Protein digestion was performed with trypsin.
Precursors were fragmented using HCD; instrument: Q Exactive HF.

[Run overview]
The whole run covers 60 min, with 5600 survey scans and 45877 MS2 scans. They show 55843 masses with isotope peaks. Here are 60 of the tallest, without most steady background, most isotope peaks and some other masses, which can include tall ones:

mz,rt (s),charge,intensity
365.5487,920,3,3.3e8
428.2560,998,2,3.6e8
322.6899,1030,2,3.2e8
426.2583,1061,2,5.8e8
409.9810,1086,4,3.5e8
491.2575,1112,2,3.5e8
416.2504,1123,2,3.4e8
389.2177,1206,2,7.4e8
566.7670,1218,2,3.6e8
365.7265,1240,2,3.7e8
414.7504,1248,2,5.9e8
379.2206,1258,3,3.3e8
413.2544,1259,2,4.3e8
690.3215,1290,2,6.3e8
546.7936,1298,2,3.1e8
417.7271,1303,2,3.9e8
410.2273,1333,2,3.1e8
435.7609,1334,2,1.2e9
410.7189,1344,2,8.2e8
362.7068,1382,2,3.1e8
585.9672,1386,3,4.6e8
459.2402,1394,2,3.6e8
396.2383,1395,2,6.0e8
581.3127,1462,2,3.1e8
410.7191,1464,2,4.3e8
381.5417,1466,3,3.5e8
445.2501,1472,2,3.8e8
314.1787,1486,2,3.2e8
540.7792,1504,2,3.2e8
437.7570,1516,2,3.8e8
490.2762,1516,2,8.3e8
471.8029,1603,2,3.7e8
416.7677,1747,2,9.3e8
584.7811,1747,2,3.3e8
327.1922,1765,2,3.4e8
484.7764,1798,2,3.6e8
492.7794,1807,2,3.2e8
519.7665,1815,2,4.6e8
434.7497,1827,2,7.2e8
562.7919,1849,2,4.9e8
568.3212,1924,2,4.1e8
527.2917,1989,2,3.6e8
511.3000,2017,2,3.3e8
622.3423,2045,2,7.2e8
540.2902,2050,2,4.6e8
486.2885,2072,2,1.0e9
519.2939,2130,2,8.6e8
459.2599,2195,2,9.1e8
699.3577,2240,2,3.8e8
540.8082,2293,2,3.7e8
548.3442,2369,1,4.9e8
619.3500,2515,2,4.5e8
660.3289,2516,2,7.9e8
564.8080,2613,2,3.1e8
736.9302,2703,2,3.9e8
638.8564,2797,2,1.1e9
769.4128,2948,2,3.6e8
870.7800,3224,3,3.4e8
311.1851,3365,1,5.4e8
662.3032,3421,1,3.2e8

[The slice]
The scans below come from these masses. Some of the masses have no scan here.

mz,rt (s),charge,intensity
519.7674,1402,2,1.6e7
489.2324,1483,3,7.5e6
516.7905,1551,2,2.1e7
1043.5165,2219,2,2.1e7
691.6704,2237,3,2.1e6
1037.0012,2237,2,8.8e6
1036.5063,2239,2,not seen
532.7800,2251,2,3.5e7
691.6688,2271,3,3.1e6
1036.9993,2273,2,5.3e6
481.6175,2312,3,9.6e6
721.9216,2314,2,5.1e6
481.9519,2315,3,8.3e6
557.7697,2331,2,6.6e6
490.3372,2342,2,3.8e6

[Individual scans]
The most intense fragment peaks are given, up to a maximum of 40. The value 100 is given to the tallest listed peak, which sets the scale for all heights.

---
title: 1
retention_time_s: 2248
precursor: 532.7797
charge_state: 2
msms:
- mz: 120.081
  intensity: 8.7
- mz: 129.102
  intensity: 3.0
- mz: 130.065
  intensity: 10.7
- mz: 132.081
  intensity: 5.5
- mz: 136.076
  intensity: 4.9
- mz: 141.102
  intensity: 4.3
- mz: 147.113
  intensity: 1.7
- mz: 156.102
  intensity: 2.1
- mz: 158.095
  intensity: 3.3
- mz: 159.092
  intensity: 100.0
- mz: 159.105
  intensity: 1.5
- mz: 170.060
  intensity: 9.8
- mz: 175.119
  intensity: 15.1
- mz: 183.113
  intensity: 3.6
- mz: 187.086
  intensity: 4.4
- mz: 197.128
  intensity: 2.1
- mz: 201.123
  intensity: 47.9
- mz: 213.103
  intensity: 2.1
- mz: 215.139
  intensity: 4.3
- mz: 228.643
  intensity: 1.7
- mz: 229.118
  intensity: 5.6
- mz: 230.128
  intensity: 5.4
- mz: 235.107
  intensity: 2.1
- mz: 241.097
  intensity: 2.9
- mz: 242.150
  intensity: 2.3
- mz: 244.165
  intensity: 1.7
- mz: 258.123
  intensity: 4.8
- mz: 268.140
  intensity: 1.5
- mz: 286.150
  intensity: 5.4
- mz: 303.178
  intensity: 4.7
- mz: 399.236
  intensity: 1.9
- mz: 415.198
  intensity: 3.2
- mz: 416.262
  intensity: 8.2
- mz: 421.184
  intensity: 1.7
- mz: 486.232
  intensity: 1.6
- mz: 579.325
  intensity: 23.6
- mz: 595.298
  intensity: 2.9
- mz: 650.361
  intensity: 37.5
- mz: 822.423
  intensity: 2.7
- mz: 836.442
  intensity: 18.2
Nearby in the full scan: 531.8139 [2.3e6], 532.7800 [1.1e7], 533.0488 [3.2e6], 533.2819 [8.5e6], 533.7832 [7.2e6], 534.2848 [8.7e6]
Potential peptides:
  DLWAYIQR (prob. 99%)
Interpreted peaks: [(136.076, "imm Y"), (158.095, "y1-NH3"), (159.092, "imm W"), (175.119, "y1"), (201.123, "a2"), (229.118, "b2"), (230.128, "int WA-CO"), (235.107, "int AY"), (242.150, "int IQ"), (258.123, "int WA"), (286.150, "y2-NH3"), (303.178, "y2"), (399.236, "y3-NH3"), (415.198, "b3"), (416.262, "y3"), (421.184, "int WAY"), (486.232, "b4"), (579.325, "y4"), (650.361, "y5"), (836.442, "y6")]

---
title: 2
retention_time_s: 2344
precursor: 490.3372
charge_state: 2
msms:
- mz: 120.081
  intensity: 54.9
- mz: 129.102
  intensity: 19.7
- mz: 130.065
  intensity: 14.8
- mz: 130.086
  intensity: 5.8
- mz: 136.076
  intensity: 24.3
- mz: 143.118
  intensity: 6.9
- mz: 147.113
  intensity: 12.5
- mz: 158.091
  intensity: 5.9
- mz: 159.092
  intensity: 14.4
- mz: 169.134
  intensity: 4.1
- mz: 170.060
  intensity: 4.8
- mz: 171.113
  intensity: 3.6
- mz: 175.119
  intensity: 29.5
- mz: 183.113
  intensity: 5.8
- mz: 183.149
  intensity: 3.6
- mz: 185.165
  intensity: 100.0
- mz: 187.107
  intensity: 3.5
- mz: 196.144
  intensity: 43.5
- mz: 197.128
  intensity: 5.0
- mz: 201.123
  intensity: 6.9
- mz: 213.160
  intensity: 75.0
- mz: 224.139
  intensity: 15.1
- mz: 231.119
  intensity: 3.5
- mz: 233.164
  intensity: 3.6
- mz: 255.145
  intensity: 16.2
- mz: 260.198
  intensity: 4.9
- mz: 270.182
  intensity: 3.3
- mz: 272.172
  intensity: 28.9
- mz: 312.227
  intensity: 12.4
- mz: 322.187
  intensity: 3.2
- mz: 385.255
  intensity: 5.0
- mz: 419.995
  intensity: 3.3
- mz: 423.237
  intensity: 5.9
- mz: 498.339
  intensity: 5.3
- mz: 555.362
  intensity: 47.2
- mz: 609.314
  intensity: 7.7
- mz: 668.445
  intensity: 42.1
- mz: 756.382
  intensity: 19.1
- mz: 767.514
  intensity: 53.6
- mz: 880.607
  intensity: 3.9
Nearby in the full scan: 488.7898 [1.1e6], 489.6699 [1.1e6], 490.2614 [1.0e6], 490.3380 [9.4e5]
Potential peptides:
  VIVLGLLPR (prob. 99%)
Interpreted peaks: [(143.118, "int LG-CO"), (158.091, "y1-NH3"), (171.113, "int LG"), (175.119, "y1"), (185.165, "a2"), (213.160, "b2"), (255.145, "y2-NH3"), (270.182, "int VLG"), (272.172, "y2"), (312.227, "b3"), (385.255, "y3"), (498.339, "y4"), (555.362, "y5"), (668.445, "y6"), (767.514, "y7")]

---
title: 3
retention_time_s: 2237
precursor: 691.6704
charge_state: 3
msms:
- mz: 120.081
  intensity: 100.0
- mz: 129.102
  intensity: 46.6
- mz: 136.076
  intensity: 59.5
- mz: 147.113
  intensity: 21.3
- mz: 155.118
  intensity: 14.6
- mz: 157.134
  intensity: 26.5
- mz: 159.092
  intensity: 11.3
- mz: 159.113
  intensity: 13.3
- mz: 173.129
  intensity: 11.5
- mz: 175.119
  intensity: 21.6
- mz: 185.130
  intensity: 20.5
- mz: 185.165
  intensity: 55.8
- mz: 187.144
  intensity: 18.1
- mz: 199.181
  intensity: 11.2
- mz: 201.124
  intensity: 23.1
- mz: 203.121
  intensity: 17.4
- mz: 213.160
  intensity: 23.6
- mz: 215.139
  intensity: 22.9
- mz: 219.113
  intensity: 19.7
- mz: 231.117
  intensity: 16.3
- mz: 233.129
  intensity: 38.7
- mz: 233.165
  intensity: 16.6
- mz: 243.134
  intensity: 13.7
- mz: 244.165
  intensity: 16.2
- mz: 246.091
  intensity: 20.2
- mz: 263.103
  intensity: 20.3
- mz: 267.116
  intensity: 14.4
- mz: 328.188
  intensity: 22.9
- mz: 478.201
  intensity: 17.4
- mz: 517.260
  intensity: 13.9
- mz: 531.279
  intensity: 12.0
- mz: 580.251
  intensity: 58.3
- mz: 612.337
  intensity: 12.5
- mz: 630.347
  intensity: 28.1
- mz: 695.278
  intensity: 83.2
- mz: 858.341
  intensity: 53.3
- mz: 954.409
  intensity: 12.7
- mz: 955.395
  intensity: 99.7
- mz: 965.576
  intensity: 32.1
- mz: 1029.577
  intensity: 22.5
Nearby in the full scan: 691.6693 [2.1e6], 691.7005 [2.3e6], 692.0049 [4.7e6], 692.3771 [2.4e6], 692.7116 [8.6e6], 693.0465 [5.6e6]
Potential peptides:
  ITSTQVIFDIPYN(+0.98)SC(+57.02)GTR (prob. 90%)
Interpreted peaks: [(120.081, "imm F"), (136.076, "imm Y"), (175.119, "y1"), (185.165, "int VI-CO"), (187.144, "a2"), (213.160, "int VI"), (215.139, "b2"), (263.103, "int FD"), (478.201, "y8(2+)"), (531.279, "b5"), (580.251, "y5"), (612.337, "b6-H2O"), (630.347, "b6"), (695.278, "y6"), (858.341, "y7"), (955.395, "y8")]

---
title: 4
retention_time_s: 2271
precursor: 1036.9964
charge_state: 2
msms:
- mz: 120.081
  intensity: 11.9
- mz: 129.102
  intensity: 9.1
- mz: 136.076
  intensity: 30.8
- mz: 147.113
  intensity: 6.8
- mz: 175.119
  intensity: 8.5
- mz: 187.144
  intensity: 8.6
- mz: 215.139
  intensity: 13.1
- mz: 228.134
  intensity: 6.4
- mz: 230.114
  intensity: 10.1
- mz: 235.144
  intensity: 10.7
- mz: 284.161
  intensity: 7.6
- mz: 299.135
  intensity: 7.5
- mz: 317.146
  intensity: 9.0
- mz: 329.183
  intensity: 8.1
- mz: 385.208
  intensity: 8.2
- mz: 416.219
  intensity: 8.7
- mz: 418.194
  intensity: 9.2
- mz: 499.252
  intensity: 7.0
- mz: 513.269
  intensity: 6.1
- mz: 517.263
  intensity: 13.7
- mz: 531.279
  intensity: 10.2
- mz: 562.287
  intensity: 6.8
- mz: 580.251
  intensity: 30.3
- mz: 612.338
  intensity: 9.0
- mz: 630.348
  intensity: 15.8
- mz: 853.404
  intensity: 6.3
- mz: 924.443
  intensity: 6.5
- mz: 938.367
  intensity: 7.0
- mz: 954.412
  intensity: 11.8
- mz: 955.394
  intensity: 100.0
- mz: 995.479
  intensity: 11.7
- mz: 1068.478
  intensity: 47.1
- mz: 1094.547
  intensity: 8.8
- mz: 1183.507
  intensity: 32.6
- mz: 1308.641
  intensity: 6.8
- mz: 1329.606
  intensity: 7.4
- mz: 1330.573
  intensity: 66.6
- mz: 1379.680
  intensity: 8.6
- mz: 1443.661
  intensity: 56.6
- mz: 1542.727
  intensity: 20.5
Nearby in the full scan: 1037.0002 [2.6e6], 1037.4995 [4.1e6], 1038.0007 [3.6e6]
The same neutral mass as scan 3, in a different charge state. Shared peaks include that scan's b2, b5, b6, y1, y5 and y8.
Potential peptides:
  ITSTQVIFDIPYN(+0.98)SC(+57.02)GTR (prob. 95%)
Interpreted peaks: [(120.081, "imm F"), (136.076, "imm Y"), (175.119, "y1"), (187.144, "a2"), (215.139, "b2"), (228.134, "int QV"), (230.114, "int TQ"), (284.161, "b3-H2O"), (299.135, "int STQ-H2O"), (317.146, "int STQ"), (329.183, "int TQV"), (385.208, "b4-H2O"), (418.194, "int TSTQ"), (513.269, "b5-H2O"), (531.279, "b5"), (580.251, "y5"), (612.338, "b6-H2O"), (630.348, "b6"), (938.367, "y8-NH3"), (955.394, "y8"), (1068.478, "y9"), (1183.507, "y10"), (1330.573, "y11"), (1443.661, "y12"), (1542.727, "y13")]

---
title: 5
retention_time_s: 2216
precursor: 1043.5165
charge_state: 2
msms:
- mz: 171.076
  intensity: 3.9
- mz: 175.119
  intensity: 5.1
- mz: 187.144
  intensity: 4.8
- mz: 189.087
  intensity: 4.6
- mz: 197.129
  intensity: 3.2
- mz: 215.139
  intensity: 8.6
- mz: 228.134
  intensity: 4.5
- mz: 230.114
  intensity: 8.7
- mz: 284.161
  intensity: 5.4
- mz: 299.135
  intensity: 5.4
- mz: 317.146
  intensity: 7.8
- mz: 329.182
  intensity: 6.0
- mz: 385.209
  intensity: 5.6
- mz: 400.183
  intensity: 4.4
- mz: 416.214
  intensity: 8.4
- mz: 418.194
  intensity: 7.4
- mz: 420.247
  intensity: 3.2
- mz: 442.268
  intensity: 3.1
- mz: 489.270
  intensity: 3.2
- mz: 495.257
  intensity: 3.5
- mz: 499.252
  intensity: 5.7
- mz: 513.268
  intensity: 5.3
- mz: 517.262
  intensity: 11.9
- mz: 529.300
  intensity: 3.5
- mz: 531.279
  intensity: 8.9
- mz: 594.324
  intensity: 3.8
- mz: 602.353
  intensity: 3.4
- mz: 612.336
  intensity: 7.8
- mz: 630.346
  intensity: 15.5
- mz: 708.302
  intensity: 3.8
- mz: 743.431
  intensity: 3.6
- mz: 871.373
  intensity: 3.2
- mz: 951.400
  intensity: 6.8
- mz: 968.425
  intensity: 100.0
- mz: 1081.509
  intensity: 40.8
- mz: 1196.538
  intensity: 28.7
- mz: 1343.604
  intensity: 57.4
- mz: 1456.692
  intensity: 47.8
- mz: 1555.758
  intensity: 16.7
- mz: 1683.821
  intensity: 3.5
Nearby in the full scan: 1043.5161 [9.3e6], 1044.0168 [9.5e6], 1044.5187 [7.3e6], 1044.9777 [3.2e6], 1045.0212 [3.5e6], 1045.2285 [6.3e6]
Against scan 3, the neutral mass is about 13.03 Da heavier. The peaks in common include that scan's b2, b5, b6 and y1. Shifted by that mass: that scan's y7 to 871.373, y8 to 968.425.
Potential peptides:
  ITSTQVIFDIPYNSC(+71.04)GTR (prob. 70%)
Interpreted peaks: [(171.076, "int TS-H2O"), (175.119, "y1"), (187.144, "a2"), (189.087, "int TS"), (197.129, "b2-H2O"), (215.139, "b2"), (228.134, "int QV"), (230.114, "int TQ"), (284.161, "b3-H2O"), (299.135, "int STQ-H2O"), (317.146, "int STQ"), (329.182, "int TQV"), (385.209, "b4-H2O"), (416.214, "int STQV"), (418.194, "int TSTQ"), (442.268, "int TQVI"), (489.270, "int IFDI"), (513.268, "b5-H2O"), (531.279, "b5"), (602.353, "a6"), (612.336, "b6-H2O"), (630.346, "b6"), (743.431, "b7"), (871.373, "y7"), (951.400, "y8-NH3"), (968.425, "y8"), (1081.509, "y9"), (1196.538, "y10"), (1343.604, "y11"), (1456.692, "y12"), (1555.758, "y13"), (1683.821, "y14")]

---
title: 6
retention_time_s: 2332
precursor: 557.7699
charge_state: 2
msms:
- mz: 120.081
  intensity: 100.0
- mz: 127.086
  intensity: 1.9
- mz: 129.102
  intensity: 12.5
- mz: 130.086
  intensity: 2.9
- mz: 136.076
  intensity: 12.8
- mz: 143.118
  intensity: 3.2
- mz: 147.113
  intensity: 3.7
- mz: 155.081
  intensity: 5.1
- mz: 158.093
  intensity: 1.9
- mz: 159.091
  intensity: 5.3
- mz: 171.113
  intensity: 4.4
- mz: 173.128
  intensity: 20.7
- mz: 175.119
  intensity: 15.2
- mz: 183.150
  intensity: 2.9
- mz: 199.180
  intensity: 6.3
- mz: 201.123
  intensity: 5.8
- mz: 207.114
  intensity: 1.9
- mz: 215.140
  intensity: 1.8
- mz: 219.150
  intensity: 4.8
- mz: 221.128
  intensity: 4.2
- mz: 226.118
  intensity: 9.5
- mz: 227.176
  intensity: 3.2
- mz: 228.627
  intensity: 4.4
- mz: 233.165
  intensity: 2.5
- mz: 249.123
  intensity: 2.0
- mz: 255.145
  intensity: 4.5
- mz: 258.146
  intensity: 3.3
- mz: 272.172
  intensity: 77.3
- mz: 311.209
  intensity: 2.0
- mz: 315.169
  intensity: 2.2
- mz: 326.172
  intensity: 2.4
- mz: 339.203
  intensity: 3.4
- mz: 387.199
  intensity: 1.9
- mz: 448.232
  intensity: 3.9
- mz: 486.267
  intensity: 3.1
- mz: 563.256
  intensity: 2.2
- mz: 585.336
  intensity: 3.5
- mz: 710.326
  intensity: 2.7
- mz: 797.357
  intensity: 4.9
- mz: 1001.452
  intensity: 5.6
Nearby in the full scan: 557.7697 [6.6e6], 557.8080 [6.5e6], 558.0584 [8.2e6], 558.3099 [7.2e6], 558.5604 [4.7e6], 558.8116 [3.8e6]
Potential peptides:
  IGFSFDWSR (prob. 99%)
Interpreted peaks: [(120.081, "imm F"), (143.118, "a2"), (158.093, "y1-NH3"), (159.091, "imm W"), (171.113, "b2"), (175.119, "y1"), (387.199, "b4-H2O"), (448.232, "y3"), (563.256, "y4"), (710.326, "y5"), (797.357, "y6"), (1001.452, "y8")]

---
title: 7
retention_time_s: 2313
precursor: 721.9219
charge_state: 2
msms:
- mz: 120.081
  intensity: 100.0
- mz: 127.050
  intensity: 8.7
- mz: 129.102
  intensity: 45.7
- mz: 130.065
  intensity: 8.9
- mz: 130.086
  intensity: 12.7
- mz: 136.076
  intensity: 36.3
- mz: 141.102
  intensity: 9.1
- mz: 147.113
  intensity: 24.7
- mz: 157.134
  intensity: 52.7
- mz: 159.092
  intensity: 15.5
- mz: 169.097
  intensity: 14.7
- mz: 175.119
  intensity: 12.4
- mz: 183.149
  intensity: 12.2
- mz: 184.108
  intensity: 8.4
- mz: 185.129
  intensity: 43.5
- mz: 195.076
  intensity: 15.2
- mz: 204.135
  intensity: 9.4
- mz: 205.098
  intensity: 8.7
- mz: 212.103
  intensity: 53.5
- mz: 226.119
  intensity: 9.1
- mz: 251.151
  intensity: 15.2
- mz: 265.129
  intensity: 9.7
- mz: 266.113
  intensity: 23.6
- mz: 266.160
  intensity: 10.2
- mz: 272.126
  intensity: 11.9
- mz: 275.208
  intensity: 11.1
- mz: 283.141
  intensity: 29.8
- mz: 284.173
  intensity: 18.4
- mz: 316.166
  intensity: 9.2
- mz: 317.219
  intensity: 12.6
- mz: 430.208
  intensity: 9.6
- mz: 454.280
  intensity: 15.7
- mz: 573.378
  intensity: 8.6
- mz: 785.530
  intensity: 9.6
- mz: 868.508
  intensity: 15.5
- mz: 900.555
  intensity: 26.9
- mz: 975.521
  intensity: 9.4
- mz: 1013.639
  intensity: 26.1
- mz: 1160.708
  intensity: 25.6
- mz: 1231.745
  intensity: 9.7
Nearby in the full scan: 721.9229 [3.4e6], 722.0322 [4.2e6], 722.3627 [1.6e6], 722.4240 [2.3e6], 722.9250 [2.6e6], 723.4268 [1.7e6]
Potential peptides:
  NPAFLDVINAIKK (prob. 99%)
Interpreted peaks: [(120.081, "imm F"), (129.102, "y1-H2O"), (130.086, "y1-NH3"), (141.102, "int PA-CO"), (147.113, "y1"), (157.134, "int AI-CO"), (169.097, "int PA"), (184.108, "a2"), (185.129, "int AI"), (195.076, "b2-NH3"), (212.103, "b2"), (265.129, "b3-H2O"), (266.113, "b3-NH3"), (275.208, "y2"), (283.141, "b3"), (316.166, "int PAF"), (430.208, "b4"), (573.378, "y5"), (785.530, "y7"), (900.555, "y8"), (1013.639, "y9"), (1160.708, "y10"), (1231.745, "y11")]

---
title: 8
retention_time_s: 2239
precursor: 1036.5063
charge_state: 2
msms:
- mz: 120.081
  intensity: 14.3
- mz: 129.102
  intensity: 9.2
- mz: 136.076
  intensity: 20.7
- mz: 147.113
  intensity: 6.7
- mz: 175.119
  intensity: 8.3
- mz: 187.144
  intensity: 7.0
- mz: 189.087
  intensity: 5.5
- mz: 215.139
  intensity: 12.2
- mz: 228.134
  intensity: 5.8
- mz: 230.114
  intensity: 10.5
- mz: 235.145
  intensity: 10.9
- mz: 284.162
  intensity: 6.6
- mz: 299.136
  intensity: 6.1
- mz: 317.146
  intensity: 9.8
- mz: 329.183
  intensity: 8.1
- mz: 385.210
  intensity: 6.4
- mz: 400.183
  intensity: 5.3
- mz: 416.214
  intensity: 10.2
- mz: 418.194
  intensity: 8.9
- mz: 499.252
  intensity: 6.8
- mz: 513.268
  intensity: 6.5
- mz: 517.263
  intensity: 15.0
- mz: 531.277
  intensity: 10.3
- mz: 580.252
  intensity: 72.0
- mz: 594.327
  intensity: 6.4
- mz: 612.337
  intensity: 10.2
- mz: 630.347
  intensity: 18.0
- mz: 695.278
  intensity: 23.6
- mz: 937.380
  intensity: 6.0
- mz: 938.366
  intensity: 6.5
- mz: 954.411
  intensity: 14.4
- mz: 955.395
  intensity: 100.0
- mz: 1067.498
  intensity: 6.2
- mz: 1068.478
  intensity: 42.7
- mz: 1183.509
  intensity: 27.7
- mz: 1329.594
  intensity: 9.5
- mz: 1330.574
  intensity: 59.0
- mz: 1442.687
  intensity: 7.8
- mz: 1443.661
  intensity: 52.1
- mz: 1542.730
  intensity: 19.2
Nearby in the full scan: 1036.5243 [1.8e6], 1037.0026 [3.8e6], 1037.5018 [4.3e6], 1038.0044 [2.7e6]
Relative to scan 4, this peptide measures about 0.98 Da lighter. Shared peaks include that scan's b2, b5, b6, y1 and y5. Moved by the same mass: that scan's y8 to 954.411, y9 to 1067.498, y11 to 1329.594, y12 to 1442.687.
Potential peptides:
  ITSTQVIFDIPYNSC(+57.02)GTR (prob. 90%)
Interpreted peaks: [(120.081, "imm F"), (136.076, "imm Y"), (175.119, "y1"), (187.144, "a2"), (215.139, "b2"), (284.162, "b3-H2O"), (299.136, "int STQ-H2O"), (317.146, "int STQ"), (329.183, "int TQV"), (385.210, "b4-H2O"), (416.214, "int STQV"), (418.194, "int TSTQ"), (513.268, "b5-H2O"), (531.277, "b5"), (580.252, "y5"), (612.337, "b6-H2O"), (630.347, "b6"), (937.380, "y8-NH3"), (954.411, "y8"), (1067.498, "y9"), (1329.594, "y11"), (1442.687, "y12")]

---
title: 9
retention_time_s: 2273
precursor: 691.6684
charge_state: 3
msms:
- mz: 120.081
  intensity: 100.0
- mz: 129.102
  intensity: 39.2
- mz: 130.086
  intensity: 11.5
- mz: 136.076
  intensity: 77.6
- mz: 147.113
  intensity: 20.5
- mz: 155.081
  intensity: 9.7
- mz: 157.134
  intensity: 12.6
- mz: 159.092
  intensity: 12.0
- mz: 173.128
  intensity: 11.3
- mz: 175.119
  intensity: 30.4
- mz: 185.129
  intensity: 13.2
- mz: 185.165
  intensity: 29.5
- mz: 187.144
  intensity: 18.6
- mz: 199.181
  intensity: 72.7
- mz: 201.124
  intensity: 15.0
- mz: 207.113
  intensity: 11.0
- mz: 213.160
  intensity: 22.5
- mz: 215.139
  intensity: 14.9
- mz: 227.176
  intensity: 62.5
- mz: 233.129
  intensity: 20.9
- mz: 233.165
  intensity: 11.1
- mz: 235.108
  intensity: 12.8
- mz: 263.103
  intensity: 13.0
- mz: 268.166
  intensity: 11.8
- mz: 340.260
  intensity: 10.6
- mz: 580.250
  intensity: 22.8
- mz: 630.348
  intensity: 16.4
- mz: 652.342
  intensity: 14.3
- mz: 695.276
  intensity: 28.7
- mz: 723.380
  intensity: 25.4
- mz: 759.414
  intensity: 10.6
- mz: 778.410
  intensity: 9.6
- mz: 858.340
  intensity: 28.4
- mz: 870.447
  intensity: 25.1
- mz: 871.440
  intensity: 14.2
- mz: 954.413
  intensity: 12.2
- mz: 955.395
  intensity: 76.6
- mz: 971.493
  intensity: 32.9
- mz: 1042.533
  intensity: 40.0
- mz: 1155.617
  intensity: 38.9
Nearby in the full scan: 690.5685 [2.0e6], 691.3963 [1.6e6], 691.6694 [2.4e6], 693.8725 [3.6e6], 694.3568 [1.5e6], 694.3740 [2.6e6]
The same neutral mass as scan 4, in a different charge state and at about the same time. Recurring here: that scan's b2, b6, y1, y5 and y8.
Potential peptides:
  ITSTQVIFDIPYN(+0.98)SC(+57.02)GTR (prob. 90%)
Interpreted peaks: [(120.081, "imm F"), (136.076, "imm Y"), (175.119, "y1"), (187.144, "a2"), (215.139, "b2"), (580.250, "y5"), (630.348, "b6"), (695.276, "y6"), (858.340, "y7"), (955.395, "y8")]

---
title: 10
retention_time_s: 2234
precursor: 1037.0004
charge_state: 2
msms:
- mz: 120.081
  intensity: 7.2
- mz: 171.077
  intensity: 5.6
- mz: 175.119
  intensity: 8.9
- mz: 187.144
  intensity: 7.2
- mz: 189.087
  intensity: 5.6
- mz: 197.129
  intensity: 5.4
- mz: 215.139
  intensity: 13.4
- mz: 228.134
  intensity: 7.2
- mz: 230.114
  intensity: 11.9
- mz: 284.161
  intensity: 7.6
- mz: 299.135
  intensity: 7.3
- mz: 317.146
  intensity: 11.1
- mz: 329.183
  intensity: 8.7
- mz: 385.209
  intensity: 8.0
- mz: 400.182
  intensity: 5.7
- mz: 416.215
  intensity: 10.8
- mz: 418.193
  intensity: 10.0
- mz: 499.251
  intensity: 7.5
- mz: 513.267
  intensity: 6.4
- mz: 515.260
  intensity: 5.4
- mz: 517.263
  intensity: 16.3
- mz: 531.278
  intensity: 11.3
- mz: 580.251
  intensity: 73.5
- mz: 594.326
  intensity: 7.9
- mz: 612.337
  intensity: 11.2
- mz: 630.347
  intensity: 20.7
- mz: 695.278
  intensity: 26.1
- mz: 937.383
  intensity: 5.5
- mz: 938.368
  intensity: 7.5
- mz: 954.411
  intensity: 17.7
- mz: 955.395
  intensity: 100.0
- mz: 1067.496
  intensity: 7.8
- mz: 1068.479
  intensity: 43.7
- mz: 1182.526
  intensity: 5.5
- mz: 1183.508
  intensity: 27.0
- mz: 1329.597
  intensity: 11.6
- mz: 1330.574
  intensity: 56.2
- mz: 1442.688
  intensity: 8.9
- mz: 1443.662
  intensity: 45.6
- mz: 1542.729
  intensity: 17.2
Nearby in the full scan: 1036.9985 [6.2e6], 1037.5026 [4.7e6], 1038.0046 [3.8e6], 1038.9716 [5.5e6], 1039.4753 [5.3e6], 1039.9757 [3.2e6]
Same neutral mass as scan 9, in a different charge state. Recurring here: that scan's b2, b6, y1, y5, y6 and y8.
Potential peptides:
  ITSTQVIFDIPYN(+0.98)SC(+57.02)GTR (prob. 99%)
Interpreted peaks: [(120.081, "imm F"), (171.077, "int TS-H2O"), (175.119, "y1"), (187.144, "a2"), (189.087, "int TS"), (197.129, "b2-H2O"), (215.139, "b2"), (228.134, "int QV"), (230.114, "int TQ"), (284.161, "b3-H2O"), (299.135, "int STQ-H2O"), (317.146, "int STQ"), (329.183, "int TQV"), (385.209, "b4-H2O"), (416.215, "int STQV"), (418.193, "int TSTQ"), (513.267, "b5-H2O"), (531.278, "b5"), (580.251, "y5"), (612.337, "b6-H2O"), (630.347, "b6"), (695.278, "y6"), (937.383, "y8-H2O"), (938.368, "y8-NH3"), (955.395, "y8"), (1068.479, "y9"), (1183.508, "y10"), (1330.574, "y11"), (1443.662, "y12"), (1542.729, "y13")]

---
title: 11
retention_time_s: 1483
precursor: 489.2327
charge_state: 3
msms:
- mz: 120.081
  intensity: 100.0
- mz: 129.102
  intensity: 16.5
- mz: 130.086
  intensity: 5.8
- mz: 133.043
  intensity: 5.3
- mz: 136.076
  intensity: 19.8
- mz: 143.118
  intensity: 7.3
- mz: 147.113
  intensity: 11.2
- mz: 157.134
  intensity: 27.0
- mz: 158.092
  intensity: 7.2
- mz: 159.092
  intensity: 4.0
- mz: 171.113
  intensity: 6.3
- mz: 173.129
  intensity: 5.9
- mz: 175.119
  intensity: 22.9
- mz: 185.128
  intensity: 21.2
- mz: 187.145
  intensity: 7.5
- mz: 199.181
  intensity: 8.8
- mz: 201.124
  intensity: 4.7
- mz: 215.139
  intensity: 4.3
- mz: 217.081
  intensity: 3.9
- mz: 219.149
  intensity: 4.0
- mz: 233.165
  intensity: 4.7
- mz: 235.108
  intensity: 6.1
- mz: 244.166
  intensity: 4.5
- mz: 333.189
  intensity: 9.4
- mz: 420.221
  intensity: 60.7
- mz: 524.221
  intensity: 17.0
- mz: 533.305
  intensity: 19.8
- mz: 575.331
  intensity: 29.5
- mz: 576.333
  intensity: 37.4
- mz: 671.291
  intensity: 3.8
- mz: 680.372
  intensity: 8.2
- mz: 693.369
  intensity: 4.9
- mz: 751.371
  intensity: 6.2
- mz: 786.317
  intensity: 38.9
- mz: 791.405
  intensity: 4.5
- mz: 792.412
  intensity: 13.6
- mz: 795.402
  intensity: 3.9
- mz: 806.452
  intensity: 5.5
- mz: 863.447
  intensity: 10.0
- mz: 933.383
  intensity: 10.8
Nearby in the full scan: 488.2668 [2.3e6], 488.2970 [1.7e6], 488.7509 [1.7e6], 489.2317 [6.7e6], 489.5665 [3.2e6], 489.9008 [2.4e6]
Potential peptides:
  RHDDFDFISGTR (prob. 99%)
Interpreted peaks: [(120.081, "imm F"), (158.092, "y1-NH3"), (173.129, "int IS-CO"), (175.119, "y1"), (201.124, "int IS"), (333.189, "y3"), (420.221, "y4"), (524.221, "b4"), (533.305, "y5"), (671.291, "b5"), (680.372, "y6"), (786.317, "b6"), (795.402, "y7"), (933.383, "b7")]

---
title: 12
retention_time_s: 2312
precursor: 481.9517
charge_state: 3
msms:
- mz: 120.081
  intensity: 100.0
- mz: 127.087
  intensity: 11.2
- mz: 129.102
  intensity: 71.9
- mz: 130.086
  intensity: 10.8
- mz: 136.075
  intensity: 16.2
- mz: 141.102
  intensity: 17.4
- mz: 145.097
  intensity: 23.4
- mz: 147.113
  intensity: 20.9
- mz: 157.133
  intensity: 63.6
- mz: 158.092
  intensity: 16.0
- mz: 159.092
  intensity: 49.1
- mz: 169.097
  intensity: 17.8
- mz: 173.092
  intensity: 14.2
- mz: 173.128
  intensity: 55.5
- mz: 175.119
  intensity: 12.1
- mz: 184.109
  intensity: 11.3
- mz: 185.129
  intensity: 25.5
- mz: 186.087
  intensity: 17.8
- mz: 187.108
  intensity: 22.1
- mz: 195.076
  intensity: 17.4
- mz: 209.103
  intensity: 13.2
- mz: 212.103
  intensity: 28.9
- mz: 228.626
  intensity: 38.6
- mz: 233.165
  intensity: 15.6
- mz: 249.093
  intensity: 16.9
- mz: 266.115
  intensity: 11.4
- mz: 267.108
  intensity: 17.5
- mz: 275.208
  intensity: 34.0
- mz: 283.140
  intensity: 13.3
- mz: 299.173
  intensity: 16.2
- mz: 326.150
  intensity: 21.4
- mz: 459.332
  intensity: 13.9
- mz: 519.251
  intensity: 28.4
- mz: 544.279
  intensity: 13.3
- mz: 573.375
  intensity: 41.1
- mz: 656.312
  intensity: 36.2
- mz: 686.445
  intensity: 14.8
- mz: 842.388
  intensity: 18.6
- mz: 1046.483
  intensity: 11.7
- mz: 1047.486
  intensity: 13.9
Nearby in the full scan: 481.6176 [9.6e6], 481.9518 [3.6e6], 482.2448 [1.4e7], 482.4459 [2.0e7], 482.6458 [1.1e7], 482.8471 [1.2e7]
Potential peptides:
  NPAFLDVINAIKK via the M+1 peak (prob. 99%)
Interpreted peaks: [(120.081, "imm F"), (129.102, "y1-H2O"), (130.086, "y1-NH3"), (147.113, "y1"), (184.109, "a2"), (195.076, "b2-NH3"), (212.103, "b2"), (266.115, "b3-NH3"), (275.208, "y2"), (283.140, "b3"), (299.173, "int INA"), (459.332, "y4"), (544.279, "int PAFLD"), (573.375, "y5")]

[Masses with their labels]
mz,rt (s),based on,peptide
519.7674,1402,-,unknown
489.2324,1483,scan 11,RHDDFDFISGTR
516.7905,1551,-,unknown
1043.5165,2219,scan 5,ITSTQVIFDIPYNSC(+71.04)GTR (uncertain)
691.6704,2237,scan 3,ITSTQVIFDIPYN(+0.98)SC(+57.02)GTR
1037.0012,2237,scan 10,ITSTQVIFDIPYN(+0.98)SC(+57.02)GTR
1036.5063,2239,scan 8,ITSTQVIFDIPYNSC(+57.02)GTR
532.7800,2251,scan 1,DLWAYIQR
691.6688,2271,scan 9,ITSTQVIFDIPYN(+0.98)SC(+57.02)GTR
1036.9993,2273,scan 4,ITSTQVIFDIPYN(+0.98)SC(+57.02)GTR
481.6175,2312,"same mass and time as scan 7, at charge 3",NPAFLDVINAIKK
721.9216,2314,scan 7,NPAFLDVINAIKK
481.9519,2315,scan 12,NPAFLDVINAIKK via the M+1 peak
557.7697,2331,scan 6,IGFSFDWSR
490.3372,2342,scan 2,VIVLGLLPR